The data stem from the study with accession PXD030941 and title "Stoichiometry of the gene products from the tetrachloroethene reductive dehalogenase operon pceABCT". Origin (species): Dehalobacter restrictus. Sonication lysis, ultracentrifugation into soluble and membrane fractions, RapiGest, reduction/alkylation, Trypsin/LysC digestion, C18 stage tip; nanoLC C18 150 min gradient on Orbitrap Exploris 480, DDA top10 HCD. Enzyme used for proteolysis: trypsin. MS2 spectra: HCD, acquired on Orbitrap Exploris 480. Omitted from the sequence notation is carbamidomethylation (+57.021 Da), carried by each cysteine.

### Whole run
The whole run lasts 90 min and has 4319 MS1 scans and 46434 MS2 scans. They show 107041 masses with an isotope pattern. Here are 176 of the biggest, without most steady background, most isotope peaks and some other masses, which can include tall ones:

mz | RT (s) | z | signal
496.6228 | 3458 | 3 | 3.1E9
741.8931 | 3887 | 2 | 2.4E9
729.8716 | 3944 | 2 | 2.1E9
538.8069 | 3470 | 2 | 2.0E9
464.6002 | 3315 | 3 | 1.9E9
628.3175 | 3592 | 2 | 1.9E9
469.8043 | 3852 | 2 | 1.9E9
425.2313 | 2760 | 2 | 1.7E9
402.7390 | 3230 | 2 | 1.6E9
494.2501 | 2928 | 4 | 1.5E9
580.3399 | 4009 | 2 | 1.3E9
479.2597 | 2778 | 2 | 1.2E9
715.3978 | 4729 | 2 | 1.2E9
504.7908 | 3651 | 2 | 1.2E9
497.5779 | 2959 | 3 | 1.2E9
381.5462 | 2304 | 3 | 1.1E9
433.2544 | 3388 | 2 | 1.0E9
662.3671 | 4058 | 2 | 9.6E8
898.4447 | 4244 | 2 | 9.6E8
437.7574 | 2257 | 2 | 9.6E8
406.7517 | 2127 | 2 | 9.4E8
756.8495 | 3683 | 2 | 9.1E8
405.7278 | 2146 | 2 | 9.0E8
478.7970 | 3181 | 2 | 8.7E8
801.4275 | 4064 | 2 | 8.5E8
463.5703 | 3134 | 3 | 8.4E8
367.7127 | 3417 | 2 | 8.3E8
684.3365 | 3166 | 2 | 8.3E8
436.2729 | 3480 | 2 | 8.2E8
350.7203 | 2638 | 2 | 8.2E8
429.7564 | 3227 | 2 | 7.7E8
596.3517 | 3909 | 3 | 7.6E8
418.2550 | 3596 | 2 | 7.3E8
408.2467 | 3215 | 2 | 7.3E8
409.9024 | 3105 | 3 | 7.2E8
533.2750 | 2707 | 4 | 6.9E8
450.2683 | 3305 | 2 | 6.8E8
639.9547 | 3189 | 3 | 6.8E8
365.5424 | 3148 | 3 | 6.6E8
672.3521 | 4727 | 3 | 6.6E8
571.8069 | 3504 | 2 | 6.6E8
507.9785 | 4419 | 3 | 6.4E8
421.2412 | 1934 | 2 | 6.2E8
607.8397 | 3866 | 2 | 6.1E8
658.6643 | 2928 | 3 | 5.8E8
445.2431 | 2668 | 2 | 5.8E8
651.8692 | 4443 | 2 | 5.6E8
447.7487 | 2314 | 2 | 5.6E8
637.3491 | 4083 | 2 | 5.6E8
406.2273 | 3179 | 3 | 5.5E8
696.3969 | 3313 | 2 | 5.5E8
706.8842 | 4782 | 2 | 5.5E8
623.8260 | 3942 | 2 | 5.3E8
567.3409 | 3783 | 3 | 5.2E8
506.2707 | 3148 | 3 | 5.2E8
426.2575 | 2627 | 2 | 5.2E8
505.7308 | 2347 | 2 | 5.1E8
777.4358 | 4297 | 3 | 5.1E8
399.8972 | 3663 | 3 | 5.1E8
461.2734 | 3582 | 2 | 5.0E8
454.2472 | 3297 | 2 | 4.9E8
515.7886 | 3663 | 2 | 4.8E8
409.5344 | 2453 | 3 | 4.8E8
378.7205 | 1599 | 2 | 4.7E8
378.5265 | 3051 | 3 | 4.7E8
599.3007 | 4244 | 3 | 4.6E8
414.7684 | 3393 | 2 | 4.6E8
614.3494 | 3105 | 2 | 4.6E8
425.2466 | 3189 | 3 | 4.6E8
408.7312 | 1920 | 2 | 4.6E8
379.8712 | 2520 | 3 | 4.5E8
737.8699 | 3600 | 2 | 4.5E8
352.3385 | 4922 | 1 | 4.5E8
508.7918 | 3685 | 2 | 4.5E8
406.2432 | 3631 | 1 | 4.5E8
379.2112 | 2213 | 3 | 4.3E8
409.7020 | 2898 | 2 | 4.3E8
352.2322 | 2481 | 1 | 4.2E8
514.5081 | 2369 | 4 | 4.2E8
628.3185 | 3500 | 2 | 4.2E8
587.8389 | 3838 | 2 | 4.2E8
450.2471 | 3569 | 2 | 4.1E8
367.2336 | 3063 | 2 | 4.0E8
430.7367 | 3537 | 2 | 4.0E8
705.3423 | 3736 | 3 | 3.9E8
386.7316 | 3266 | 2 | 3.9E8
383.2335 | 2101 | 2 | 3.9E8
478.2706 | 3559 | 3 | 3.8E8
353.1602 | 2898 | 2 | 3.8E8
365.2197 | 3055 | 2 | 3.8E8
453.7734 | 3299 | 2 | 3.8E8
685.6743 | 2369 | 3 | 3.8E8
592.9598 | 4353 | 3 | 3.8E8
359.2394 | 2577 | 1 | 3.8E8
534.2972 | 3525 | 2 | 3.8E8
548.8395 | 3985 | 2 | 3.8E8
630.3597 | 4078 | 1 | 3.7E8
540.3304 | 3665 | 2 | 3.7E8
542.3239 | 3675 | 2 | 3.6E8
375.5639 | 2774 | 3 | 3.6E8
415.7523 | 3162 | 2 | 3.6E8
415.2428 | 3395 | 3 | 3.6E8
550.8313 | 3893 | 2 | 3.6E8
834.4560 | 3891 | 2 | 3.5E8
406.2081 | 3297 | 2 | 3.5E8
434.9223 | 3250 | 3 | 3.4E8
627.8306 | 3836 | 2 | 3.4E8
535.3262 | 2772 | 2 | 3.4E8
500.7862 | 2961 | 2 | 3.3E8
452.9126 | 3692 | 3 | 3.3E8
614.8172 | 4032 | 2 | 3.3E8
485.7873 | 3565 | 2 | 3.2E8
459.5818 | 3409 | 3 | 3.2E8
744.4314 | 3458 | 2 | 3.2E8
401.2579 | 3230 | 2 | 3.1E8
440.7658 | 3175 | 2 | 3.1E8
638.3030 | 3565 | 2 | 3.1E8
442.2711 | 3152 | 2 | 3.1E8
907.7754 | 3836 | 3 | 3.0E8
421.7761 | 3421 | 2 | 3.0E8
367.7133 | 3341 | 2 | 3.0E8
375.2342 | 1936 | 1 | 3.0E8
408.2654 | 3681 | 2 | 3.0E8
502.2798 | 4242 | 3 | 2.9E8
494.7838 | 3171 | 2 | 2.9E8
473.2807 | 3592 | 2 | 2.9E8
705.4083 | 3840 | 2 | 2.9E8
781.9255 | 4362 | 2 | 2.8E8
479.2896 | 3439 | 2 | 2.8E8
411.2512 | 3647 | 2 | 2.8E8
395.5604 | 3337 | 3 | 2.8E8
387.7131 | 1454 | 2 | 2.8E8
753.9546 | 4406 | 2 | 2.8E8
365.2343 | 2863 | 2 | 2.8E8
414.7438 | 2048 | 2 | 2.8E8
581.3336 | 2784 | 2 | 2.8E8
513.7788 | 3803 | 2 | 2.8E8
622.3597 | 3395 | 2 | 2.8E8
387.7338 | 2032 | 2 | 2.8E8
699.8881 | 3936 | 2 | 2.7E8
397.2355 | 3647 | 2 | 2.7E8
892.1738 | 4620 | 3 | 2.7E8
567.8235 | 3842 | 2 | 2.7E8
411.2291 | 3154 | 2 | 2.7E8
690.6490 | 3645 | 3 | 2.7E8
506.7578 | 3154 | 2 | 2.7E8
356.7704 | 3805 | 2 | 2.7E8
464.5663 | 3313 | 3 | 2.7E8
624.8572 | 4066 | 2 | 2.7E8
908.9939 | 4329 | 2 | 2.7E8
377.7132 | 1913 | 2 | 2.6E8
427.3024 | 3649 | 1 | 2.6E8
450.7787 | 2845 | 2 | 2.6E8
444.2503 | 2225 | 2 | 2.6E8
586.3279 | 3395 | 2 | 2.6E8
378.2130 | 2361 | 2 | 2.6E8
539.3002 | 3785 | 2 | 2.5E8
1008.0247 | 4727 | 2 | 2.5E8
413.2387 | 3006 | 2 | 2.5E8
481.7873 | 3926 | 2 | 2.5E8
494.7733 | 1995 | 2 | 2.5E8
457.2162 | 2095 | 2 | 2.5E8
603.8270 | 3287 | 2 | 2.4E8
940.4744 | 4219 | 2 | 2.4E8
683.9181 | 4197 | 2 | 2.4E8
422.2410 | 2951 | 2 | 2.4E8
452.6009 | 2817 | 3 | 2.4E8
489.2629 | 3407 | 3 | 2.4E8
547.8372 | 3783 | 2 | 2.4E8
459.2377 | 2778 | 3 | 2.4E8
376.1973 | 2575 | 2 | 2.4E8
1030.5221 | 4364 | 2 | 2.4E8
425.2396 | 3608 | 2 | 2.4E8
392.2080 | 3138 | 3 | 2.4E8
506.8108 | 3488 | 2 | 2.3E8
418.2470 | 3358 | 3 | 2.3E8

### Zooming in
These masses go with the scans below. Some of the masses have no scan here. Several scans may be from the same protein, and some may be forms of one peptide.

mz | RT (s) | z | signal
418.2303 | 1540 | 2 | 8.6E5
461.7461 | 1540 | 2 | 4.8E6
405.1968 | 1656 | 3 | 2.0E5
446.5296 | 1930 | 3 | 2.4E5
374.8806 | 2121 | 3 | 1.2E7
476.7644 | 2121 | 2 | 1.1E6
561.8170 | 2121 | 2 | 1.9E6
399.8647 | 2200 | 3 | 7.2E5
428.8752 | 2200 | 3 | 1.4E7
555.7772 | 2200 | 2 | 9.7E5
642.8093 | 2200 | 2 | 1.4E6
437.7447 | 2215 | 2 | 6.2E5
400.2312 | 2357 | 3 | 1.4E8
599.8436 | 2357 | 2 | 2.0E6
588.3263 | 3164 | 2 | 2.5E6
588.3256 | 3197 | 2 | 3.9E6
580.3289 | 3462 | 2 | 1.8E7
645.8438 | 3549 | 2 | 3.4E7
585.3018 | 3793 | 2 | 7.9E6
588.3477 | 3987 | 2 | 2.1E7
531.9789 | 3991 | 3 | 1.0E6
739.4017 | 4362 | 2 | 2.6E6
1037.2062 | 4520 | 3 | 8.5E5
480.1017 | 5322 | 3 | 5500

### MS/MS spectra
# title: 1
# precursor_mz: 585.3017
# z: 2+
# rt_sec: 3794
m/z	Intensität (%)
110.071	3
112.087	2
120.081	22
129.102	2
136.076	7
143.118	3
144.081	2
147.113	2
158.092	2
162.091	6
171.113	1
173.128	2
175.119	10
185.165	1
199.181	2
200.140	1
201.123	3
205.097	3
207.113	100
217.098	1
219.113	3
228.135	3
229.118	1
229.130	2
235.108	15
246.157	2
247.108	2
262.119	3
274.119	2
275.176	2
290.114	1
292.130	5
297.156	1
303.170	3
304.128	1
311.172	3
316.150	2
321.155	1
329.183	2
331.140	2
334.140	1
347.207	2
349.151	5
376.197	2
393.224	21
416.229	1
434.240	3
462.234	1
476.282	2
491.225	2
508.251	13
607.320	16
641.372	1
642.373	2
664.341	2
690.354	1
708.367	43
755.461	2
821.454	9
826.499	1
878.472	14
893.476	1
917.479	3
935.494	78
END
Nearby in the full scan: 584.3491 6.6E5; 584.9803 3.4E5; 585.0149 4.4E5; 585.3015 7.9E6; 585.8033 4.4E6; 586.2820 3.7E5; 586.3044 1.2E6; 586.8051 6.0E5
Suggested sequence: SFGGLTVDFAR (prob. 0.99)
From: Phosphopantetheine adenylyltransferase (coaD, A0A857DJM8)
Peaks accounted for: 175.119: y1; 246.157: y2; 393.224: y3; 508.251: y4; 607.320: y5; 708.367: y6; 821.454: y7; 878.472: y8; 935.494: y9; 235.108: b2; 292.130: b3; 349.151: b4; 462.234: b5; 158.092: y1-NH3; 229.130: y2-NH3; 376.197: y3-NH3; 491.225: y4-NH3; 690.354: y6-H2O; 917.479: y9-H2O; 217.098: b2-H2O; 274.119: b3-H2O; 331.140: b4-H2O; 207.113: a2; 321.155: a4; 434.240: a5; 143.118: internal GL-CO; 171.113: internal GL; 173.128: internal TV-CO; 201.123: internal TV; 205.097: internal FG; 219.113: internal FA; 228.135: internal GGL; 262.119: internal FGG; 316.150: internal TVD; 329.183: internal GGLT; 334.140: internal DFA; 112.087: Imm-R-NH3; 120.081: Imm-F

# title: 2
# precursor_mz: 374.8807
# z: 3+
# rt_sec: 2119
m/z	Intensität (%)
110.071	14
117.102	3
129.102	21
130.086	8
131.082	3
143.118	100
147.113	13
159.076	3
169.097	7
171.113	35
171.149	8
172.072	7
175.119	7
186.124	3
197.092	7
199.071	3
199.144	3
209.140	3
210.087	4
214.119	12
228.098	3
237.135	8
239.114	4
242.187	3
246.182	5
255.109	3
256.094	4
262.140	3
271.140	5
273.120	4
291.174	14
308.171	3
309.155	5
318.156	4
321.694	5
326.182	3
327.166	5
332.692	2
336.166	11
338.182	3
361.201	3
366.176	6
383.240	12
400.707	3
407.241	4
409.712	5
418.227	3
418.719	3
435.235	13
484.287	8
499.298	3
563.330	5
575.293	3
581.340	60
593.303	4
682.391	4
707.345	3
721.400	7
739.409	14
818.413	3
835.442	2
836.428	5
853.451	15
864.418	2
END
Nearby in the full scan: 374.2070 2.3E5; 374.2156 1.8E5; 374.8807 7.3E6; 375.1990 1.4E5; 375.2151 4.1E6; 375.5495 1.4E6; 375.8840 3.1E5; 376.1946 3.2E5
Suggested sequence: AVVNGTPTHVK (prob. 0.99)
From: Large ribosomal subunit protein bL28 (rpmB, A0A857DHM6)
Peaks accounted for: 147.113: y1; 246.182: y2; 383.240: y3; 484.287: y4; 581.340: y5; 291.174: y5²⁺; 682.391: y6; 739.409: y7; 853.451: y8; 171.113: b2; 129.102: y1-H2O; 130.086: y1-NH3; 563.330: y5-H2O; 332.692: y6-H2O²⁺; 721.400: y7-H2O; 361.201: y7-H2O²⁺; 835.442: y8-H2O; 836.428: y8-NH3; 418.227: y8-H2O²⁺; 418.719: y8-NH3²⁺; 143.118: a2; 242.187: a3; 131.082: internal GT-CO; 159.076: internal GT; 171.149: internal VV-CO; 172.072: internal NG; 186.124: internal VN-CO; 199.144: internal VV; 209.140: internal HV-CO; 214.119: internal VN; 237.135: internal HV; 239.114: internal TH; 255.109: internal NGT-H2O; 271.140: internal VNG; 273.120: internal NGT; 318.156: internal PTH-H2O; 336.166: internal PTH; 338.182: internal THV; 435.235: internal PTHV; 110.071: Imm-H

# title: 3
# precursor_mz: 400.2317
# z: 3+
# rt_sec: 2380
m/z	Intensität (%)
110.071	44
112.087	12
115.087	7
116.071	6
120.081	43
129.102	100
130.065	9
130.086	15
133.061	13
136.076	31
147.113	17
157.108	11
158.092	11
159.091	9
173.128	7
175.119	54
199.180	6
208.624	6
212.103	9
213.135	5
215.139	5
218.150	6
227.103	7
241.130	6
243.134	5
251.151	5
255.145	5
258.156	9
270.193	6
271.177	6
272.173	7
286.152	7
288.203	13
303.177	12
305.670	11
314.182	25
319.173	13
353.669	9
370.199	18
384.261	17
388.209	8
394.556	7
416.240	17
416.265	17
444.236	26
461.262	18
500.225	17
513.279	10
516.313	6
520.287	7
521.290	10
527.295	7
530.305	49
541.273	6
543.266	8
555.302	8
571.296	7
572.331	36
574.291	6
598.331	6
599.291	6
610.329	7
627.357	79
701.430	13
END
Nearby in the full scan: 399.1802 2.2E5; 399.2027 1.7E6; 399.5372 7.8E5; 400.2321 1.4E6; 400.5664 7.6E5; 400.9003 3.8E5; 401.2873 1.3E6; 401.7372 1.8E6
Suggested sequence: RTWKPNLQR (prob. 0.99)
From: Large ribosomal subunit protein bL28 (rpmB, A0A857DHM6)
Peaks accounted for: 175.119: y1; 303.177: y2; 416.265: y3; 530.305: y4; 627.357: y5; 314.182: y5²⁺; 258.156: b2; 444.236: b3; 572.331: b4; 157.108: y1-H2O; 158.092: y1-NH3; 286.152: y2-NH3; 513.279: y4-NH3; 610.329: y5-NH3; 305.670: y5-NH3²⁺; 241.130: b2-NH3; 555.302: b4-NH3; 416.240: a3; 394.556: precursor-NH3³⁺; 212.103: internal PN; 112.087: Imm-R-NH3; 159.091: Imm-W

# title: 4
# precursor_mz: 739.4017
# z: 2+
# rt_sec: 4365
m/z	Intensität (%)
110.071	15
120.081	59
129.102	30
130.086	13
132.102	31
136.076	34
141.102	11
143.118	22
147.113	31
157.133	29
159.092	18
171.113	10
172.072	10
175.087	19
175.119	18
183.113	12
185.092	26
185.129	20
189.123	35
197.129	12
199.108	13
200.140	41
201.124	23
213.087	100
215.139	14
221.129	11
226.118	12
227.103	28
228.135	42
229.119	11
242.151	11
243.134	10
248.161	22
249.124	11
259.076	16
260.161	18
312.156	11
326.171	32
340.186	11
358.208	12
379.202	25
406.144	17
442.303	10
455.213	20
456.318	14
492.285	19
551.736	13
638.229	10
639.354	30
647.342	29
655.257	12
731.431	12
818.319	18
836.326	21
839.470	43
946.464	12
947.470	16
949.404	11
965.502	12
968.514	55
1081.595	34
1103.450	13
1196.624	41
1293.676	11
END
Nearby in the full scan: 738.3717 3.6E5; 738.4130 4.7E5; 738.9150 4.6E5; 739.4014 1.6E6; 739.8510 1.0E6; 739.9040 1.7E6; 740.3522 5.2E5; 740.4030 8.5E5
Suggested sequence: LAPDIETVFLMTK (prob. 0.99)
From: Phosphopantetheine adenylyltransferase (coaD, A0A857DJM8)
Peaks accounted for: 147.113: y1; 248.161: y2; 379.202: y3; 492.285: y4; 639.354: y5; 839.470: y7; 968.514: y8; 1081.595: y9; 1196.624: y10; 1293.676: y11; 647.342: y11²⁺; 185.129: b2; 129.102: y1-H2O; 130.086: y1-NH3; 157.133: a2; 326.171: internal PDI; 455.213: internal PDIE; 120.081: Imm-F

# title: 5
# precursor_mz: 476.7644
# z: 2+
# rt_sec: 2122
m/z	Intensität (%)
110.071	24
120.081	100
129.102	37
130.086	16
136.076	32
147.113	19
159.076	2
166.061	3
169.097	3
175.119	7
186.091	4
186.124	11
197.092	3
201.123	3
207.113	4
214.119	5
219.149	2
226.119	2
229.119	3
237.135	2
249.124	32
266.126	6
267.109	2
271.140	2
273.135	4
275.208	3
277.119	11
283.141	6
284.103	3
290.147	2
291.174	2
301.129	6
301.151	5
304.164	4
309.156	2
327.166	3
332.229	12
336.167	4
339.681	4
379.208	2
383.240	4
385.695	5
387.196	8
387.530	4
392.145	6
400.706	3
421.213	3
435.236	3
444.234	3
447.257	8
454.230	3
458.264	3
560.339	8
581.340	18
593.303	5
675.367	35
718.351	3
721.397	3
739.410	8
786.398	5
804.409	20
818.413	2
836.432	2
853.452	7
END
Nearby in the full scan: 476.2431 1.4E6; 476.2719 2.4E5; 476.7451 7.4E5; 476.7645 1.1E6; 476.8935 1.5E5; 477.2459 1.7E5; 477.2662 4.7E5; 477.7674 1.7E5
Relative to scan 2, this peptide measures about 170.11 Da lighter. The two peak together, so the shorter may have broken off the longer in the ion source. The peaks in common include scan 2's y1, y3, y5, y5²⁺, y7 and y8.
Suggested sequence: VNGTPTHVK (prob. 0.99)
From: Large ribosomal subunit protein bL28 (rpmB, A0A857DHM6)
Peaks accounted for: 147.113: y1; 383.240: y3; 581.340: y5; 291.174: y5²⁺; 739.410: y7; 853.452: y8; 214.119: b2; 271.140: b3; 129.102: y1-H2O; 130.086: y1-NH3; 721.397: y7-H2O; 836.432: y8-NH3; 197.092: b2-NH3; 186.124: a2; 336.167: internal PTH; 435.236: internal PTHV; 110.071: Imm-H

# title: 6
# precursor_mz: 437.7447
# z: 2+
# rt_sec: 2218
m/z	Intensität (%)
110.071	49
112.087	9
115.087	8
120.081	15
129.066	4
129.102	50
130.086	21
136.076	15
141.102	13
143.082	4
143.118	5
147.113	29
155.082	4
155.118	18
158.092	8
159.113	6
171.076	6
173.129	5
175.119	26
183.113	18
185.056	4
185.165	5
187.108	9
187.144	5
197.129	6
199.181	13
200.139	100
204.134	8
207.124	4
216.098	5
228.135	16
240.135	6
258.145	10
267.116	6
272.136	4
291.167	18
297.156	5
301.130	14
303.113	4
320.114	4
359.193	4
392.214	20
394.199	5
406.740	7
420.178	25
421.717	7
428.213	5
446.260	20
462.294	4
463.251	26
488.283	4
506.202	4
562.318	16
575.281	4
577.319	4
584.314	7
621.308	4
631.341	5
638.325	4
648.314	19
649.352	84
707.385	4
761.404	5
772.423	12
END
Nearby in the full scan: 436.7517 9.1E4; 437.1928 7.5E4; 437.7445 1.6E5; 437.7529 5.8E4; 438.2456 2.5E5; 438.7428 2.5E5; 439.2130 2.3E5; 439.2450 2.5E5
Suggested sequence: ILCAAAQK (prob. 0.90)
From: Adenosylcobinamide kinase (GQ588_08420, A0A857DJV7)
Peaks accounted for: 147.113: y1; 488.283: y5; 648.314: y6; 761.404: y7; 129.102: y1-H2O; 130.086: y1-NH3; 258.145: y2-NH3; 199.181: a2

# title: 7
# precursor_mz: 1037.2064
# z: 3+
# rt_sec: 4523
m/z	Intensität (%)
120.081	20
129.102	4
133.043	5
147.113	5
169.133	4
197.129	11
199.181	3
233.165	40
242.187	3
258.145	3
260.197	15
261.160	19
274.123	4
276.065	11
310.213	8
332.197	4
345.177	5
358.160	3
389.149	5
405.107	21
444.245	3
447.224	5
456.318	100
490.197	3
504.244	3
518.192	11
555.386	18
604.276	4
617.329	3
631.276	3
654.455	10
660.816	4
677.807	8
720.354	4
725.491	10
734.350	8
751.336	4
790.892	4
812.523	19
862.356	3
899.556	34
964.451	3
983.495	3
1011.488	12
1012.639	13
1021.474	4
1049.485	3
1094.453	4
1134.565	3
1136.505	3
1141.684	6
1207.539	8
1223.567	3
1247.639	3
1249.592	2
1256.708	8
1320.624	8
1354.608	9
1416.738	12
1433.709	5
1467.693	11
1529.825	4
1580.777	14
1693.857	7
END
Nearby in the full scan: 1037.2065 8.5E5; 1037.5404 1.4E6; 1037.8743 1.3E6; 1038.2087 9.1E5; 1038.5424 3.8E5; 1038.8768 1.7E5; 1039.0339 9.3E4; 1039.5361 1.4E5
Suggested sequence: FIADGIEQHPDMILICDELSSAVVPVLK (prob. 0.99)
From: Adenosylcobinamide kinase (GQ588_08420, A0A857DJV7)
Peaks accounted for: 147.113: y1; 260.197: y2; 456.318: y4; 555.386: y5; 654.455: y6; 725.491: y7; 812.523: y8; 899.556: y9; 1012.639: y10; 1141.684: y11; 1256.708: y12; 1416.738: y13; 1529.825: y14; 261.160: b2; 332.197: b3; 447.224: b4; 504.244: b5; 617.329: b6; 1011.488: b9; 1223.567: b11; 1354.608: b12; 677.807: b12²⁺; 1467.693: b13; 734.350: b13²⁺; 1580.777: b14; 790.892: b14²⁺; 1693.857: b15; 1049.485: b18²⁺; 129.102: y1-H2O; 242.187: y2-H2O; 233.165: a2; 983.495: a9; 169.133: internal VP-CO; 197.129: internal VP; 258.145: internal SAV; 274.123: internal IC; 276.065: internal CD; 310.213: internal PVL; 345.177: internal SSAV; 358.160: internal DEL; 389.149: internal ICD; 405.107: internal CDE; 518.192: internal ICDE; 120.081: Imm-F; 133.043: Imm-C(cam)

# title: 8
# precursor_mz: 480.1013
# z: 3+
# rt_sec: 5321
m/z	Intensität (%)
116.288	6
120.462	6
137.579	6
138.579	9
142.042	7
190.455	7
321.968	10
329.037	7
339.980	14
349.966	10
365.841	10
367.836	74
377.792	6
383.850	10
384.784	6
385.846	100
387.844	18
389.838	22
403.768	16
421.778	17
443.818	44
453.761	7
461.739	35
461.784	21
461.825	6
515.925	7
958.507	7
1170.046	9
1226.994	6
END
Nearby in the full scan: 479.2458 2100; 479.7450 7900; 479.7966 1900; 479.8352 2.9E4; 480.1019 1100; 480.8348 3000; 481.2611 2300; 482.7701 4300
Suggested sequence: unknown

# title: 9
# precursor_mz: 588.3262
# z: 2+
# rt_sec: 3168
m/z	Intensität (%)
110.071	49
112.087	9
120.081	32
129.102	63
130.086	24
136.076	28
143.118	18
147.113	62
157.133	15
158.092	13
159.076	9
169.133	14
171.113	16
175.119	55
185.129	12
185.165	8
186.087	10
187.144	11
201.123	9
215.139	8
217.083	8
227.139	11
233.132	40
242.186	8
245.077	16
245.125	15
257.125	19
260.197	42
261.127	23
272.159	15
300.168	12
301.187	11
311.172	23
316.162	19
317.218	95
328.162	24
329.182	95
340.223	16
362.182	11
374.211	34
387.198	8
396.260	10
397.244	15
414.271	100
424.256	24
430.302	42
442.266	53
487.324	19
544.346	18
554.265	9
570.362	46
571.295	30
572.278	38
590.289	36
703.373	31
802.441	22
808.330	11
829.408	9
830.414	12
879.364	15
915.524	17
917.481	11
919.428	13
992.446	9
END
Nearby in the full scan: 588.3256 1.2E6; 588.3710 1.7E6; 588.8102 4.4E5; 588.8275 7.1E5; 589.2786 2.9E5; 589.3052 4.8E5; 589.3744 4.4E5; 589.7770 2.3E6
Suggested sequence: M[+15.9949]ILVIGGGSQGK (prob. 0.90)
From: Adenosylcobinamide kinase (GQ588_08420, A0A857DJV7)
Peaks accounted for: 147.113: y1; 590.289: y7; 703.373: y8; 802.441: y9; 915.524: y10; 261.127: b2; 374.211: b3; 129.102: y1-H2O; 130.086: y1-NH3; 572.278: y7-H2O; 233.132: a2

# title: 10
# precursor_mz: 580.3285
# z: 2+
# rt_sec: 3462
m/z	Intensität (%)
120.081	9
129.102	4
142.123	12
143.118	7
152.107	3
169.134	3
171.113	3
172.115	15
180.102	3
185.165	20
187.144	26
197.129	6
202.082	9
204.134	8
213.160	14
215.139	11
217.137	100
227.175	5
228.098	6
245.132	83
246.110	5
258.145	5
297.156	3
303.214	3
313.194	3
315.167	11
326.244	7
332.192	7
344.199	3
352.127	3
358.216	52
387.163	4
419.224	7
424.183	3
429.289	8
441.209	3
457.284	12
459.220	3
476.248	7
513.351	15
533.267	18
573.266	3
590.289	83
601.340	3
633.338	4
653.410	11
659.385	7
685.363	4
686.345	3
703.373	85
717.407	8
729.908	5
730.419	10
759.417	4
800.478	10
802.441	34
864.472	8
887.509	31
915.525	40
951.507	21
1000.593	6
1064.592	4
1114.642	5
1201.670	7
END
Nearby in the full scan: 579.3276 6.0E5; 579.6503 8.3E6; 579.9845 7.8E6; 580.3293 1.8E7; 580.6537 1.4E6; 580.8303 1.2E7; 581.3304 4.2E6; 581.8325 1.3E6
Relative to scan 9, the neutral mass is about 16.00 Da lighter. Shared peaks include scan 9's y7, y8, y9 and y10. Moved by the same mass: that scan's b2 to 245.132, b3 to 358.216.
Suggested sequence: MILVIGGGSQGK (prob. 0.99)
From: Adenosylcobinamide kinase (GQ588_08420, A0A857DJV7)
Peaks accounted for: 204.134: y2; 332.192: y3; 419.224: y4; 476.248: y5; 533.267: y6; 590.289: y7; 703.373: y8; 802.441: y9; 915.525: y10; 245.132: b2; 358.216: b3; 457.284: b4; 129.102: y1-H2O; 315.167: y3-NH3; 459.220: y5-NH3; 573.266: y7-NH3; 685.363: y8-H2O; 686.345: y8-NH3; 217.137: a2; 429.289: a4; 143.118: internal IG-CO; 171.113: internal IG; 185.165: internal LV-CO; 202.082: internal GGS; 213.160: internal LV; 227.175: internal IL; 326.244: internal ILV
Probable second peptide in the scan: ITSGLSNISFGM[+15.9949]PLRK, 3+, precursor 579.65. Ions: 215.139: b2; 303.214: y2; 513.351: y4; 717.407: y6; 864.472: y7; 951.507: y8; 1064.592: y9

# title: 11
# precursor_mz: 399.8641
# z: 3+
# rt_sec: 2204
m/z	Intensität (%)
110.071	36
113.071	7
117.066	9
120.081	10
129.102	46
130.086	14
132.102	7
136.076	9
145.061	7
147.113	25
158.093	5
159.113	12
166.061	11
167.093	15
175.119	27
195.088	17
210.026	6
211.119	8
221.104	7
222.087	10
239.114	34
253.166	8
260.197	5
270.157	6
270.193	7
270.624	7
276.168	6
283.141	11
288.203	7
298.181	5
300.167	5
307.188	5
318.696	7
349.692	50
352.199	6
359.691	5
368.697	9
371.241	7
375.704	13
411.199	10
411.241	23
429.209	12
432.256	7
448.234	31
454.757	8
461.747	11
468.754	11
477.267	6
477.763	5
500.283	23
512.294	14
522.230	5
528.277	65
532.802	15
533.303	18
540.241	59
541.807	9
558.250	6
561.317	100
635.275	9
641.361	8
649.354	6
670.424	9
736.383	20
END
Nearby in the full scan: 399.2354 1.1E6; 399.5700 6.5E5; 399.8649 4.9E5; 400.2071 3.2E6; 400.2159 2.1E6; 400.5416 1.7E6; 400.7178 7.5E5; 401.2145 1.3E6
Suggested sequence: SGMSVSHSHIR (prob. 0.90)
From: Large ribosomal subunit protein bL28 (rpmB, A0A857DHM6)
Peaks accounted for: 175.119: y1; 288.203: y2; 512.294: y4; 649.354: y5; 736.383: y6; 368.697: y6²⁺; 461.747: y8²⁺; 145.061: b2; 158.093: y1-NH3; 270.193: y2-H2O; 359.691: y6-H2O²⁺; 117.066: a2; 110.071: Imm-H

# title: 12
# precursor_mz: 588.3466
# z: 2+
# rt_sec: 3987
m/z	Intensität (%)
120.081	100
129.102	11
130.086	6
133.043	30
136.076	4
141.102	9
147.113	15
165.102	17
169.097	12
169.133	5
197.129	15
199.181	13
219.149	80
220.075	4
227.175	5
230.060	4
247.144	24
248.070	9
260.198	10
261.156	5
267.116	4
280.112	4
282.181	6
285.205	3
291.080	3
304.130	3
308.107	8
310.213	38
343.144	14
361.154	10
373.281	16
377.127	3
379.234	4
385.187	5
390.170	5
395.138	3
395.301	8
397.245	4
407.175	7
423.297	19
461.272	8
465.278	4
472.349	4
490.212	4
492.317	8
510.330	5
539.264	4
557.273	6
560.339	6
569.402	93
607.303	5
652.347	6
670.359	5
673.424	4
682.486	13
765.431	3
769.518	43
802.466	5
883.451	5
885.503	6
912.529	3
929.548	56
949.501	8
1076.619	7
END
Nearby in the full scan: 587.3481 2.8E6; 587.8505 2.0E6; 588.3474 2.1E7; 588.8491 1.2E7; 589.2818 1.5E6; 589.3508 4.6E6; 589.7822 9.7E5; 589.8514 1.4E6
Suggested sequence: VFCSIPVLIK (prob. 0.99)
From: Adenosylcobinamide kinase (GQ588_08420, A0A857DJV7)
Peaks accounted for: 147.113: y1; 260.198: y2; 373.281: y3; 472.349: y4; 569.402: y5; 285.205: y5²⁺; 682.486: y6; 769.518: y7; 929.548: y8; 465.278: y8²⁺; 1076.619: y9; 247.144: b2; 407.175: b3; 129.102: y1-H2O; 130.086: y1-NH3; 912.529: y8-NH3; 219.149: a2; 169.133: internal PV-CO; 197.129: internal PV; 220.075: internal CS-CO; 230.060: internal CS-H2O; 248.070: internal CS; 280.112: internal FC-CO; 308.107: internal FC; 310.213: internal IPV; 343.144: internal CSI-H2O; 361.154: internal CSI; 377.127: internal FCS-H2O; 395.138: internal FCS; 397.245: internal SIPV; 423.297: internal IPVL; 120.081: Imm-F; 133.043: Imm-C(cam)
Probable second peptide in the scan: LLM[+15.9949]ELVSLNK, 2+, precursor 588.34. Ions: 227.175: b2; 261.156: y2; 461.272: y4; 560.339: y5; 673.424: y6; 802.466: y7; 949.501: y8

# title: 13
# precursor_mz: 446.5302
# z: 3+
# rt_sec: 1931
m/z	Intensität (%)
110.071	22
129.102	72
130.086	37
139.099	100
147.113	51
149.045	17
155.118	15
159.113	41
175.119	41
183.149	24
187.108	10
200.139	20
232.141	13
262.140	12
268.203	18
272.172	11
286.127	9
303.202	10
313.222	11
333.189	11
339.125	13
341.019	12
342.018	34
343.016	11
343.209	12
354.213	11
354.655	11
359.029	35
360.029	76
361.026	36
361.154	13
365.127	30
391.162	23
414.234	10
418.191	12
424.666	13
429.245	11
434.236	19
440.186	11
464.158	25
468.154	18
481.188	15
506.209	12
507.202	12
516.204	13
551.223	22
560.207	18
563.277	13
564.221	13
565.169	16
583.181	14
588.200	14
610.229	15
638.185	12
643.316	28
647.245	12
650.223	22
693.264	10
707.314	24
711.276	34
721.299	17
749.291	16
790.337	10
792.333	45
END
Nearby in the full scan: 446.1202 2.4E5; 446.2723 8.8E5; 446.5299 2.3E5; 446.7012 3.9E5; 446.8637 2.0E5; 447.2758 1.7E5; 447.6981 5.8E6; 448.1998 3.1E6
Suggested sequence: DDREMQETTGR (prob. 0.90)
From: Adenosylcobinamide kinase (GQ588_08420, A0A857DJV7)
Peaks accounted for: 175.119: y1; 232.141: y2; 333.189: y3; 434.236: y4; 563.277: y5; 516.204: b4; 647.245: b5

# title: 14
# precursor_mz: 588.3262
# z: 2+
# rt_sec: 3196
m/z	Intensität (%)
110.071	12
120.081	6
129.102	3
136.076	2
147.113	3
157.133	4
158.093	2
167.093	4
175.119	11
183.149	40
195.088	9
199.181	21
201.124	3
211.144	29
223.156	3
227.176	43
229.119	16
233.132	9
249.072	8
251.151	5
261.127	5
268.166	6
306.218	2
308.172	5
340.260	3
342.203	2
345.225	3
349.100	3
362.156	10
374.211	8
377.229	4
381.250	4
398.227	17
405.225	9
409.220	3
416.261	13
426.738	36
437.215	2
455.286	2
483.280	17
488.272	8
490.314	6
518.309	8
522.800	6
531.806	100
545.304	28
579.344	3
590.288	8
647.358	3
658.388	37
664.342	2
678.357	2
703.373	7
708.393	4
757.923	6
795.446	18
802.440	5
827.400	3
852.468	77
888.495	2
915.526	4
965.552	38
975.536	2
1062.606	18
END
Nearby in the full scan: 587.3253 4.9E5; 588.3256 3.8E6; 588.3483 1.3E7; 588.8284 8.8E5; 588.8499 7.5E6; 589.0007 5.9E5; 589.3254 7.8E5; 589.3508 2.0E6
The same precursor as scan 9 and at about the same time. Shared peaks include scan 9's b2, b3, y1, y7, y8, y9 and y10.
Suggested sequence: M[+15.9949]ILVIGGGSQGK (prob. 0.90)
From: Adenosylcobinamide kinase (GQ588_08420, A0A857DJV7)
Peaks accounted for: 147.113: y1; 590.288: y7; 703.373: y8; 802.440: y9; 915.526: y10; 261.127: b2; 374.211: b3; 129.102: y1-H2O; 233.132: a2
Probable second peptide in the scan: IPIGHIEAGLR, 2+, precursor 588.35. Ions: 175.119: y1; 211.144: b2; 345.225: y3; 381.250: b4; 416.261: y4; 518.309: b5; 545.304: y5; 658.388: y6; 795.446: y7; 852.468: y8; 888.495: b9; 965.552: y9; 1062.606: y10

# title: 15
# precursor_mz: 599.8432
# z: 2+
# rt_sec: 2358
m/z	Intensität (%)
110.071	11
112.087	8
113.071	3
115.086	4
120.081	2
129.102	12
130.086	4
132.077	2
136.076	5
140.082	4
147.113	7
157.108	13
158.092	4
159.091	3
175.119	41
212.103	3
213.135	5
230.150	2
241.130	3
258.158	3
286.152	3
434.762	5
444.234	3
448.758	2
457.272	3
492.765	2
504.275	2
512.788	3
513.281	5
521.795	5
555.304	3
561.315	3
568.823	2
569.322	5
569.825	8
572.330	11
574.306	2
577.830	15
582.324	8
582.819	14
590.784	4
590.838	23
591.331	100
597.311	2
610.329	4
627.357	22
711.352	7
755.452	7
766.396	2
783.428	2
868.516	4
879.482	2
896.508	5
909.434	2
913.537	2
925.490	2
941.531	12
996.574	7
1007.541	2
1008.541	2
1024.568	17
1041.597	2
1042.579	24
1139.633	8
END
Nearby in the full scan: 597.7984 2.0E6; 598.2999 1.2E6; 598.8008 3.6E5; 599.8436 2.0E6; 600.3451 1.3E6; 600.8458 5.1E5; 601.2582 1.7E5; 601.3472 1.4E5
Same neutral mass as scan 3, at another charge and at about the same time. Recurring here: scan 3's b2, b3, b4, y1 and y5.
Suggested sequence: RTWKPNLQR (prob. 0.99)
From: Large ribosomal subunit protein bL28 (rpmB, A0A857DHM6)
Peaks accounted for: 175.119: y1; 627.357: y5; 755.452: y6; 941.531: y7; 1042.579: y8; 521.795: y8²⁺; 258.158: b2; 444.234: b3; 572.330: b4; 783.428: b6; 896.508: b7; 448.758: b7²⁺; 1024.568: b8; 512.788: b8²⁺; 157.108: y1-H2O; 158.092: y1-NH3; 286.152: y2-NH3; 513.281: y4-NH3; 610.329: y5-NH3; 241.130: b2-NH3; 555.304: b4-NH3; 766.396: b6-NH3; 879.482: b7-NH3; 1007.541: b8-NH3; 504.275: b8-NH3²⁺; 868.516: a7; 996.574: a8; 590.838: precursor-H2O²⁺; 591.331: precursor-NH3²⁺; 212.103: internal PN; 112.087: Imm-R-NH3; 159.091: Imm-W; 1008.541: b8-NH3+i

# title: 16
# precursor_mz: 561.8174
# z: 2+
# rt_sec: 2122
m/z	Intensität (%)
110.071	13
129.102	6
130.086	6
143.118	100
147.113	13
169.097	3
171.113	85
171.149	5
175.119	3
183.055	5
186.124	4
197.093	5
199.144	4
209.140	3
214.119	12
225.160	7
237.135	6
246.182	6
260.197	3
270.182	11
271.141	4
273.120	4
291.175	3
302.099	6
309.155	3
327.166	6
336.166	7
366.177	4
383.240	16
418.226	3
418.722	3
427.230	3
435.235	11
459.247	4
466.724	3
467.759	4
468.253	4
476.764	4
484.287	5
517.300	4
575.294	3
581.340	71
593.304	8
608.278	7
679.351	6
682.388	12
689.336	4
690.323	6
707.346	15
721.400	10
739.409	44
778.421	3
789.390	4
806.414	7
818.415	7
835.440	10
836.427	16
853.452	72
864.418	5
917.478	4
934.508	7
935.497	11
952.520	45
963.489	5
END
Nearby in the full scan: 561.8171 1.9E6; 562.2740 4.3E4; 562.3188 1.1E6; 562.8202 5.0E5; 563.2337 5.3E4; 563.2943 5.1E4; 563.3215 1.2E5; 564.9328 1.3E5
The same neutral mass as scan 2, at another charge and at about the same time. Shared peaks include scan 2's y2, y3, y4, y5, y5²⁺, y6, y7 and y8.
Suggested sequence: AVVNGTPTHVK (prob. 0.99)
From: Large ribosomal subunit protein bL28 (rpmB, A0A857DHM6)
Peaks accounted for: 147.113: y1; 246.182: y2; 383.240: y3; 484.287: y4; 581.340: y5; 291.175: y5²⁺; 682.388: y6; 739.409: y7; 853.452: y8; 427.230: y8²⁺; 952.520: y9; 476.764: y9²⁺; 171.113: b2; 270.182: b3; 129.102: y1-H2O; 130.086: y1-NH3; 721.400: y7-H2O; 835.440: y8-H2O; 836.427: y8-NH3; 418.226: y8-H2O²⁺; 934.508: y9-H2O; 935.497: y9-NH3; 467.759: y9-H2O²⁺; 468.253: y9-NH3²⁺; 143.118: a2; 171.149: internal VV-CO; 186.124: internal VN-CO; 199.144: internal VV; 209.140: internal HV-CO; 214.119: internal VN; 237.135: internal HV; 271.141: internal VNG; 273.120: internal NGT; 336.166: internal PTH; 435.235: internal PTHV; 110.071: Imm-H

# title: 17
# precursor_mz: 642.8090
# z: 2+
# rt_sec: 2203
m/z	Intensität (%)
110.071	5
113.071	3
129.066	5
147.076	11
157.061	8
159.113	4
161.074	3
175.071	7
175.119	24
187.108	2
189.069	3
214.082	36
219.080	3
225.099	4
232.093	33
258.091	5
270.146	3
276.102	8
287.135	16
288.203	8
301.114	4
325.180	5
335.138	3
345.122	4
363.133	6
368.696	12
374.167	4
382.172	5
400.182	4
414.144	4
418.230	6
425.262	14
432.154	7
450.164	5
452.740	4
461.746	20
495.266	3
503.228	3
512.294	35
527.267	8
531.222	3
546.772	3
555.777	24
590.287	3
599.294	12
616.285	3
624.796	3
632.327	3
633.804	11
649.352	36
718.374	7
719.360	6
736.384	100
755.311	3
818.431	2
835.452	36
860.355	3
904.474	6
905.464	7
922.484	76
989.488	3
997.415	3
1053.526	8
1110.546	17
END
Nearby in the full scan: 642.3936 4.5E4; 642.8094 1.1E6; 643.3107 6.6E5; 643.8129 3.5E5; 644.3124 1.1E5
Relative to scan 11, the neutral mass is about 87.03 Da heavier. The two peak together, so the shorter may have broken off the longer in the ion source. The peaks in common include scan 11's y1, y2, y4, y5, y6, y6²⁺ and y8²⁺. Moved by the same mass: scan 11's b2 to 232.093 (b3 here).
Suggested sequence: SSGMSVSHSHIR (prob. 0.99)
From: Large ribosomal subunit protein bL28 (rpmB, A0A857DHM6)
Peaks accounted for: 175.119: y1; 288.203: y2; 425.262: y3; 512.294: y4; 649.352: y5; 736.384: y6; 368.696: y6²⁺; 835.452: y7; 418.230: y7²⁺; 922.484: y8; 461.746: y8²⁺; 1053.526: y9; 527.267: y9²⁺; 1110.546: y10; 555.777: y10²⁺; 599.294: y11²⁺; 175.071: b2; 232.093: b3; 363.133: b4; 450.164: b5; 860.355: b9; 997.415: b10; 495.266: y4-NH3; 632.327: y5-NH3; 718.374: y6-H2O; 719.360: y6-NH3; 818.431: y7-NH3; 904.474: y8-H2O; 905.464: y8-NH3; 452.740: y8-H2O²⁺; 546.772: y10-H2O²⁺; 590.287: y11-H2O²⁺; 157.061: b2-H2O; 214.082: b3-H2O; 345.122: b4-H2O; 432.154: b5-H2O; 531.222: b6-H2O; 755.311: b8-H2O; 147.076: a2; 335.138: a4; 633.804: precursor-H2O²⁺; 159.113: internal SV-CO; 161.074: internal GM-CO; 187.108: internal SV; 189.069: internal GM; 219.080: internal MS; 225.099: internal SH; 258.091: internal SGM-H2O; 276.102: internal SGM; 110.071: Imm-H

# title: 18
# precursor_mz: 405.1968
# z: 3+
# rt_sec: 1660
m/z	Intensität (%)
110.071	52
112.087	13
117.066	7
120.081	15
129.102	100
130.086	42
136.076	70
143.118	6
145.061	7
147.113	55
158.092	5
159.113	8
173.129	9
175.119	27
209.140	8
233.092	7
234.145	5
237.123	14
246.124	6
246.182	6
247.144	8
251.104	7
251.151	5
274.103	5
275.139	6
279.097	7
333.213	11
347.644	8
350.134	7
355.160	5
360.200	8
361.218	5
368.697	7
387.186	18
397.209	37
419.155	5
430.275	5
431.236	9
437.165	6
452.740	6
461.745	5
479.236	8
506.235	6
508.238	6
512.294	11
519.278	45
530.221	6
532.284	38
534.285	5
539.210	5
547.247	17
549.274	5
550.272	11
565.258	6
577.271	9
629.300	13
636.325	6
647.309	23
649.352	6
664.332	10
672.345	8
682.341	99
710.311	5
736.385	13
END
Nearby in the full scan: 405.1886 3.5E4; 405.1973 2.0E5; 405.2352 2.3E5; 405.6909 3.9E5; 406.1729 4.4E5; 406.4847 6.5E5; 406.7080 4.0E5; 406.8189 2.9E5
Against scan 11, this peptide measures about 16.00 Da heavier. The peaks in common include that scan's b2, y1, y4, y5, y6, y6²⁺ and y8²⁺.
Suggested sequence: SGM[+15.9949]SVSHSHIR (prob. 0.80)
From: Large ribosomal subunit protein bL28 (rpmB, A0A857DHM6), if the peptide is right
Peaks accounted for: 175.119: y1; 512.294: y4; 649.352: y5; 736.385: y6; 368.697: y6²⁺; 461.745: y8²⁺; 145.061: b2; 158.092: y1-NH3; 452.740: y8-H2O²⁺; 117.066: a2; 110.071: Imm-H; 112.087: Imm-R-NH3

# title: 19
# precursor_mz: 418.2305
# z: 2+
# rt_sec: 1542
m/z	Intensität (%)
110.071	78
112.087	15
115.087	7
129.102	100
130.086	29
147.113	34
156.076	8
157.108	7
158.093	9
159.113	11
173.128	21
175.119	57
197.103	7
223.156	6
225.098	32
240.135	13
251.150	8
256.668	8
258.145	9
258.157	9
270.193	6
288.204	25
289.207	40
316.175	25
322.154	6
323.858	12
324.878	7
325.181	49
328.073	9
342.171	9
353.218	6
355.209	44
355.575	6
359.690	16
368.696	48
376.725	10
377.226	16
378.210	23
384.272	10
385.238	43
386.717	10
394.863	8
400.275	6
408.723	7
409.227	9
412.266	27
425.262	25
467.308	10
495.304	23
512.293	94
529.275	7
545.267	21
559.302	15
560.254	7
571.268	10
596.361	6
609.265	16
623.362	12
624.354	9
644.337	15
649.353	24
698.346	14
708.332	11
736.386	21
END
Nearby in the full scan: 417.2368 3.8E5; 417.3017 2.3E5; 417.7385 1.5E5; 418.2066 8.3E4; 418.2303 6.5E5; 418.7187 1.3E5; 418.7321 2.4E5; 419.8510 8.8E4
Against scan 11, this peptide measures about 362.12 Da lighter. Shared peaks include that scan's y1, y2, y4, y5, y6 and y6²⁺.
Suggested sequence: VSHSHIR (prob. 0.99)
From: Large ribosomal subunit protein bL28 (rpmB, A0A857DHM6)
Peaks accounted for: 175.119: y1; 288.204: y2; 425.262: y3; 512.293: y4; 649.353: y5; 325.181: y5²⁺; 736.386: y6; 368.696: y6²⁺; 157.108: y1-H2O; 158.093: y1-NH3; 270.193: y2-H2O; 316.175: y5-H2O²⁺; 359.690: y6-H2O²⁺; 159.113: a2; 409.227: precursor-H2O²⁺; 110.071: Imm-H; 112.087: Imm-R-NH3

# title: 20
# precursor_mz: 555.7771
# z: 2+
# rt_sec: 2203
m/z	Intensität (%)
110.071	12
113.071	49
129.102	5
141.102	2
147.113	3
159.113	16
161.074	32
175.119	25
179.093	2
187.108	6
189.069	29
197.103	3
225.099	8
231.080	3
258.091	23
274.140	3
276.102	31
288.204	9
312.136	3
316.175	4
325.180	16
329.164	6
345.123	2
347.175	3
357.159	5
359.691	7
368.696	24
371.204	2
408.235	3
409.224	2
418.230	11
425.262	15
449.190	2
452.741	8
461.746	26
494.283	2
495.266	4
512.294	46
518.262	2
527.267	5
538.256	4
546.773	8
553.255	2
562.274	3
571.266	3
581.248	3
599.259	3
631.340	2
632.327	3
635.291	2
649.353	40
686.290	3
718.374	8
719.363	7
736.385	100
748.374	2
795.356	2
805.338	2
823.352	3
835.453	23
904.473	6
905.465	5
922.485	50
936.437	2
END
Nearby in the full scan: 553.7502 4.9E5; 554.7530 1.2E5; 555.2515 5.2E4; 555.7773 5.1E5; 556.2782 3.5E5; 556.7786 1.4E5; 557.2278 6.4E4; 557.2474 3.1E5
Relative to scan 11, this peptide measures about 87.03 Da lighter. The two peak together, so the shorter may have broken off the longer in the ion source. Recurring here: scan 11's y1, y2, y4, y5, y6, y6²⁺ and y8²⁺.
Suggested sequence: GMSVSHSHIR (prob. 0.99)
From: Large ribosomal subunit protein bL28 (rpmB, A0A857DHM6)
Peaks accounted for: 175.119: y1; 288.204: y2; 425.262: y3; 512.294: y4; 649.353: y5; 325.180: y5²⁺; 736.385: y6; 368.696: y6²⁺; 835.453: y7; 418.230: y7²⁺; 922.485: y8; 461.746: y8²⁺; 527.267: y9²⁺; 189.069: b2; 276.102: b3; 599.259: b6; 686.290: b7; 823.352: b8; 936.437: b9; 408.235: y3-NH3; 494.283: y4-H2O; 495.266: y4-NH3; 631.340: y5-H2O; 632.327: y5-NH3; 316.175: y5-H2O²⁺; 718.374: y6-H2O; 719.363: y6-NH3; 359.691: y6-H2O²⁺; 409.224: y7-H2O²⁺; 904.473: y8-H2O; 905.465: y8-NH3; 452.741: y8-H2O²⁺; 518.262: y9-H2O²⁺; 258.091: b3-H2O; 357.159: b4-H2O; 581.248: b6-H2O; 805.338: b8-H2O; 161.074: a2; 571.266: a6; 795.356: a8; 546.773: precursor-H2O²⁺; 159.113: internal SV-CO; 187.108: internal SV; 197.103: internal SH-CO; 225.099: internal SH; 274.140: internal SVS; 449.190: internal SHSH; 110.071: Imm-H

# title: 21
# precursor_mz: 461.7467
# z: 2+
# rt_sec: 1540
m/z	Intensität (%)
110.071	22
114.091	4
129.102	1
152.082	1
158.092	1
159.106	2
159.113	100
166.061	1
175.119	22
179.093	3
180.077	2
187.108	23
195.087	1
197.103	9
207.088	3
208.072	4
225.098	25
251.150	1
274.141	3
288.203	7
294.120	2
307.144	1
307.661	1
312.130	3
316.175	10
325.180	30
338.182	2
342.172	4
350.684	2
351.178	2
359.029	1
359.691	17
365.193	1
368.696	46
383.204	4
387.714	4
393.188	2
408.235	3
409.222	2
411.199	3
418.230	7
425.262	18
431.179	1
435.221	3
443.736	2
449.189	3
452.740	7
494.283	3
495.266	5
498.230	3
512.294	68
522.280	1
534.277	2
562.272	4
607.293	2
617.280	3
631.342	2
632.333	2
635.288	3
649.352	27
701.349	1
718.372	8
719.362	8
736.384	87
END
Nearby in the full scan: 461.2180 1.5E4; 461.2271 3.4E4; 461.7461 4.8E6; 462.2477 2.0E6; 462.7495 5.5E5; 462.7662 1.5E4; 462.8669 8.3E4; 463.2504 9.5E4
Against scan 19, the neutral mass is about 87.03 Da heavier. The two peak together, so the shorter may have broken off the longer in the ion source. Recurring here: that scan's y1, y2, y3, y4, y5, y5²⁺, y6 and y6²⁺.
Suggested sequence: SVSHSHIR (prob. 0.99)
From: Large ribosomal subunit protein bL28 (rpmB, A0A857DHM6)
Peaks accounted for: 175.119: y1; 288.203: y2; 425.262: y3; 512.294: y4; 649.352: y5; 325.180: y5²⁺; 736.384: y6; 368.696: y6²⁺; 418.230: y7²⁺; 187.108: b2; 274.141: b3; 411.199: b4; 498.230: b5; 635.288: b6; 158.092: y1-NH3; 408.235: y3-NH3; 494.283: y4-H2O; 495.266: y4-NH3; 631.342: y5-H2O; 316.175: y5-H2O²⁺; 718.372: y6-H2O; 719.362: y6-NH3; 359.691: y6-H2O²⁺; 409.222: y7-H2O²⁺; 393.188: b4-H2O; 617.280: b6-H2O; 159.113: a2; 383.204: a4; 607.293: a6; 452.740: precursor-H2O²⁺; 197.103: internal SH-CO; 207.088: internal SH-H2O; 225.098: internal SH; 251.150: internal HI; 294.120: internal SHS-H2O; 312.130: internal SHS; 338.182: internal SHI; 449.189: internal SHSH; 110.071: Imm-H

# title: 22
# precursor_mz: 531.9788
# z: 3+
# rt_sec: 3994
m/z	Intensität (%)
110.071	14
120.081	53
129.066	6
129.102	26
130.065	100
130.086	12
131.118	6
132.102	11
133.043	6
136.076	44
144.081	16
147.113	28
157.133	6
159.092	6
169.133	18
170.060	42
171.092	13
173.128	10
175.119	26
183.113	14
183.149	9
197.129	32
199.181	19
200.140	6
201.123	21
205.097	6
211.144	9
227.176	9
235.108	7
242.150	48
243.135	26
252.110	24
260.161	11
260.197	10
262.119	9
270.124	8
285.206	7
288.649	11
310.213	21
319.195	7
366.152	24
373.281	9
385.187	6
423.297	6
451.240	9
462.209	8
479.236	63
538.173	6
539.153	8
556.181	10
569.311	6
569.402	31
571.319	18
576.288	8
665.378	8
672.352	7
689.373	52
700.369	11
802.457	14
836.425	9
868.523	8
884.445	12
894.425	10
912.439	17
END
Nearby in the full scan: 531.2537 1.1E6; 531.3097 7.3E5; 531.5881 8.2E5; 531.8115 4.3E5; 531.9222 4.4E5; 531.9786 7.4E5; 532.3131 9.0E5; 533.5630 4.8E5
Compared with scan 12, the neutral mass is about 418.24 Da heavier. The peaks in common include scan 12's y1, y2, y3, y5 and y5²⁺. Shifted by that mass: scan 12's b2 to 665.378 (b5 here).
Suggested sequence: VYRVFCSIPVLIK (prob. 0.90)
From: Adenosylcobinamide kinase (GQ588_08420, A0A857DJV7)
Peaks accounted for: 147.113: y1; 260.197: y2; 373.281: y3; 569.402: y5; 285.206: y5²⁺; 665.378: b5; 912.439: b7; 129.102: y1-H2O; 130.086: y1-NH3; 894.425: b7-H2O; 884.445: a7; 310.213: internal IPV; 423.297: internal IPVL; 120.081: Imm-F; 133.043: Imm-C(cam); 136.076: Imm-Y

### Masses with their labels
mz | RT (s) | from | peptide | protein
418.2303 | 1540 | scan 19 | VSHSHIR | rpmB
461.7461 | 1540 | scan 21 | SVSHSHIR | rpmB
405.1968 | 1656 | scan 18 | SGM[+15.9949]SVSHSHIR (uncertain) | rpmB, if the peptide is right
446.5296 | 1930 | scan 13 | DDREMQETTGR | Adenosylcobinamide kinase (A0A857DJV7)
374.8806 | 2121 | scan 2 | AVVNGTPTHVK | rpmB
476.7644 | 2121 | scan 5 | VNGTPTHVK | rpmB
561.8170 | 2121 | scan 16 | AVVNGTPTHVK | rpmB
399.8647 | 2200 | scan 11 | SGMSVSHSHIR | rpmB
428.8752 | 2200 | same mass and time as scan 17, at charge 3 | SSGMSVSHSHIR | rpmB
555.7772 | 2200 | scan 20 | GMSVSHSHIR | rpmB
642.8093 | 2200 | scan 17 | SSGMSVSHSHIR | rpmB
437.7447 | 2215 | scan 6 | ILCAAAQK | Adenosylcobinamide kinase (A0A857DJV7)
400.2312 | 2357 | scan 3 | RTWKPNLQR | rpmB
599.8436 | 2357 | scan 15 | RTWKPNLQR | rpmB
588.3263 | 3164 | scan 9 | M[+15.9949]ILVIGGGSQGK | Adenosylcobinamide kinase (A0A857DJV7)
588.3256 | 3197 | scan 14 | M[+15.9949]ILVIGGGSQGK | Adenosylcobinamide kinase (A0A857DJV7)
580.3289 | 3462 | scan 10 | MILVIGGGSQGK | Adenosylcobinamide kinase (A0A857DJV7)
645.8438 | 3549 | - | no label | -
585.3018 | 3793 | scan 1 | SFGGLTVDFAR | coaD
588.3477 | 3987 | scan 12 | VFCSIPVLIK | Adenosylcobinamide kinase (A0A857DJV7)
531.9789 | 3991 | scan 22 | VYRVFCSIPVLIK | Adenosylcobinamide kinase (A0A857DJV7)
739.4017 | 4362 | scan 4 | LAPDIETVFLMTK | coaD
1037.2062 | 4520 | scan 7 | FIADGIEQHPDMILICDELSSAVVPVLK | Adenosylcobinamide kinase (A0A857DJV7)
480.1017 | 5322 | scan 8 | no label | -

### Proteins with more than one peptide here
- Scans 1 and 4: 2 peptides of Phosphopantetheine adenylyltransferase (coaD, A0A857DJM8). These scans cover residues 68-78 and 108-120 of its 161 residues.
- Scans 2, 3, 5, 11, 15, 16, 17, 19, 20 and 21: 8 peptides of Large ribosomal subunit protein bL28 (rpmB, A0A857DHM6). These scans cover residues 13-24, 27-35 and 38-48 of its 63 residues. Scan 18 may belong here too.
- Scans 6, 7, 9, 10, 12, 13, 14 and 22: 6 peptides of Adenosylcobinamide kinase (GQ588_08420, A0A857DJV7). These scans cover residues 1-12, 64-110 and 114-126 of its 131 residues.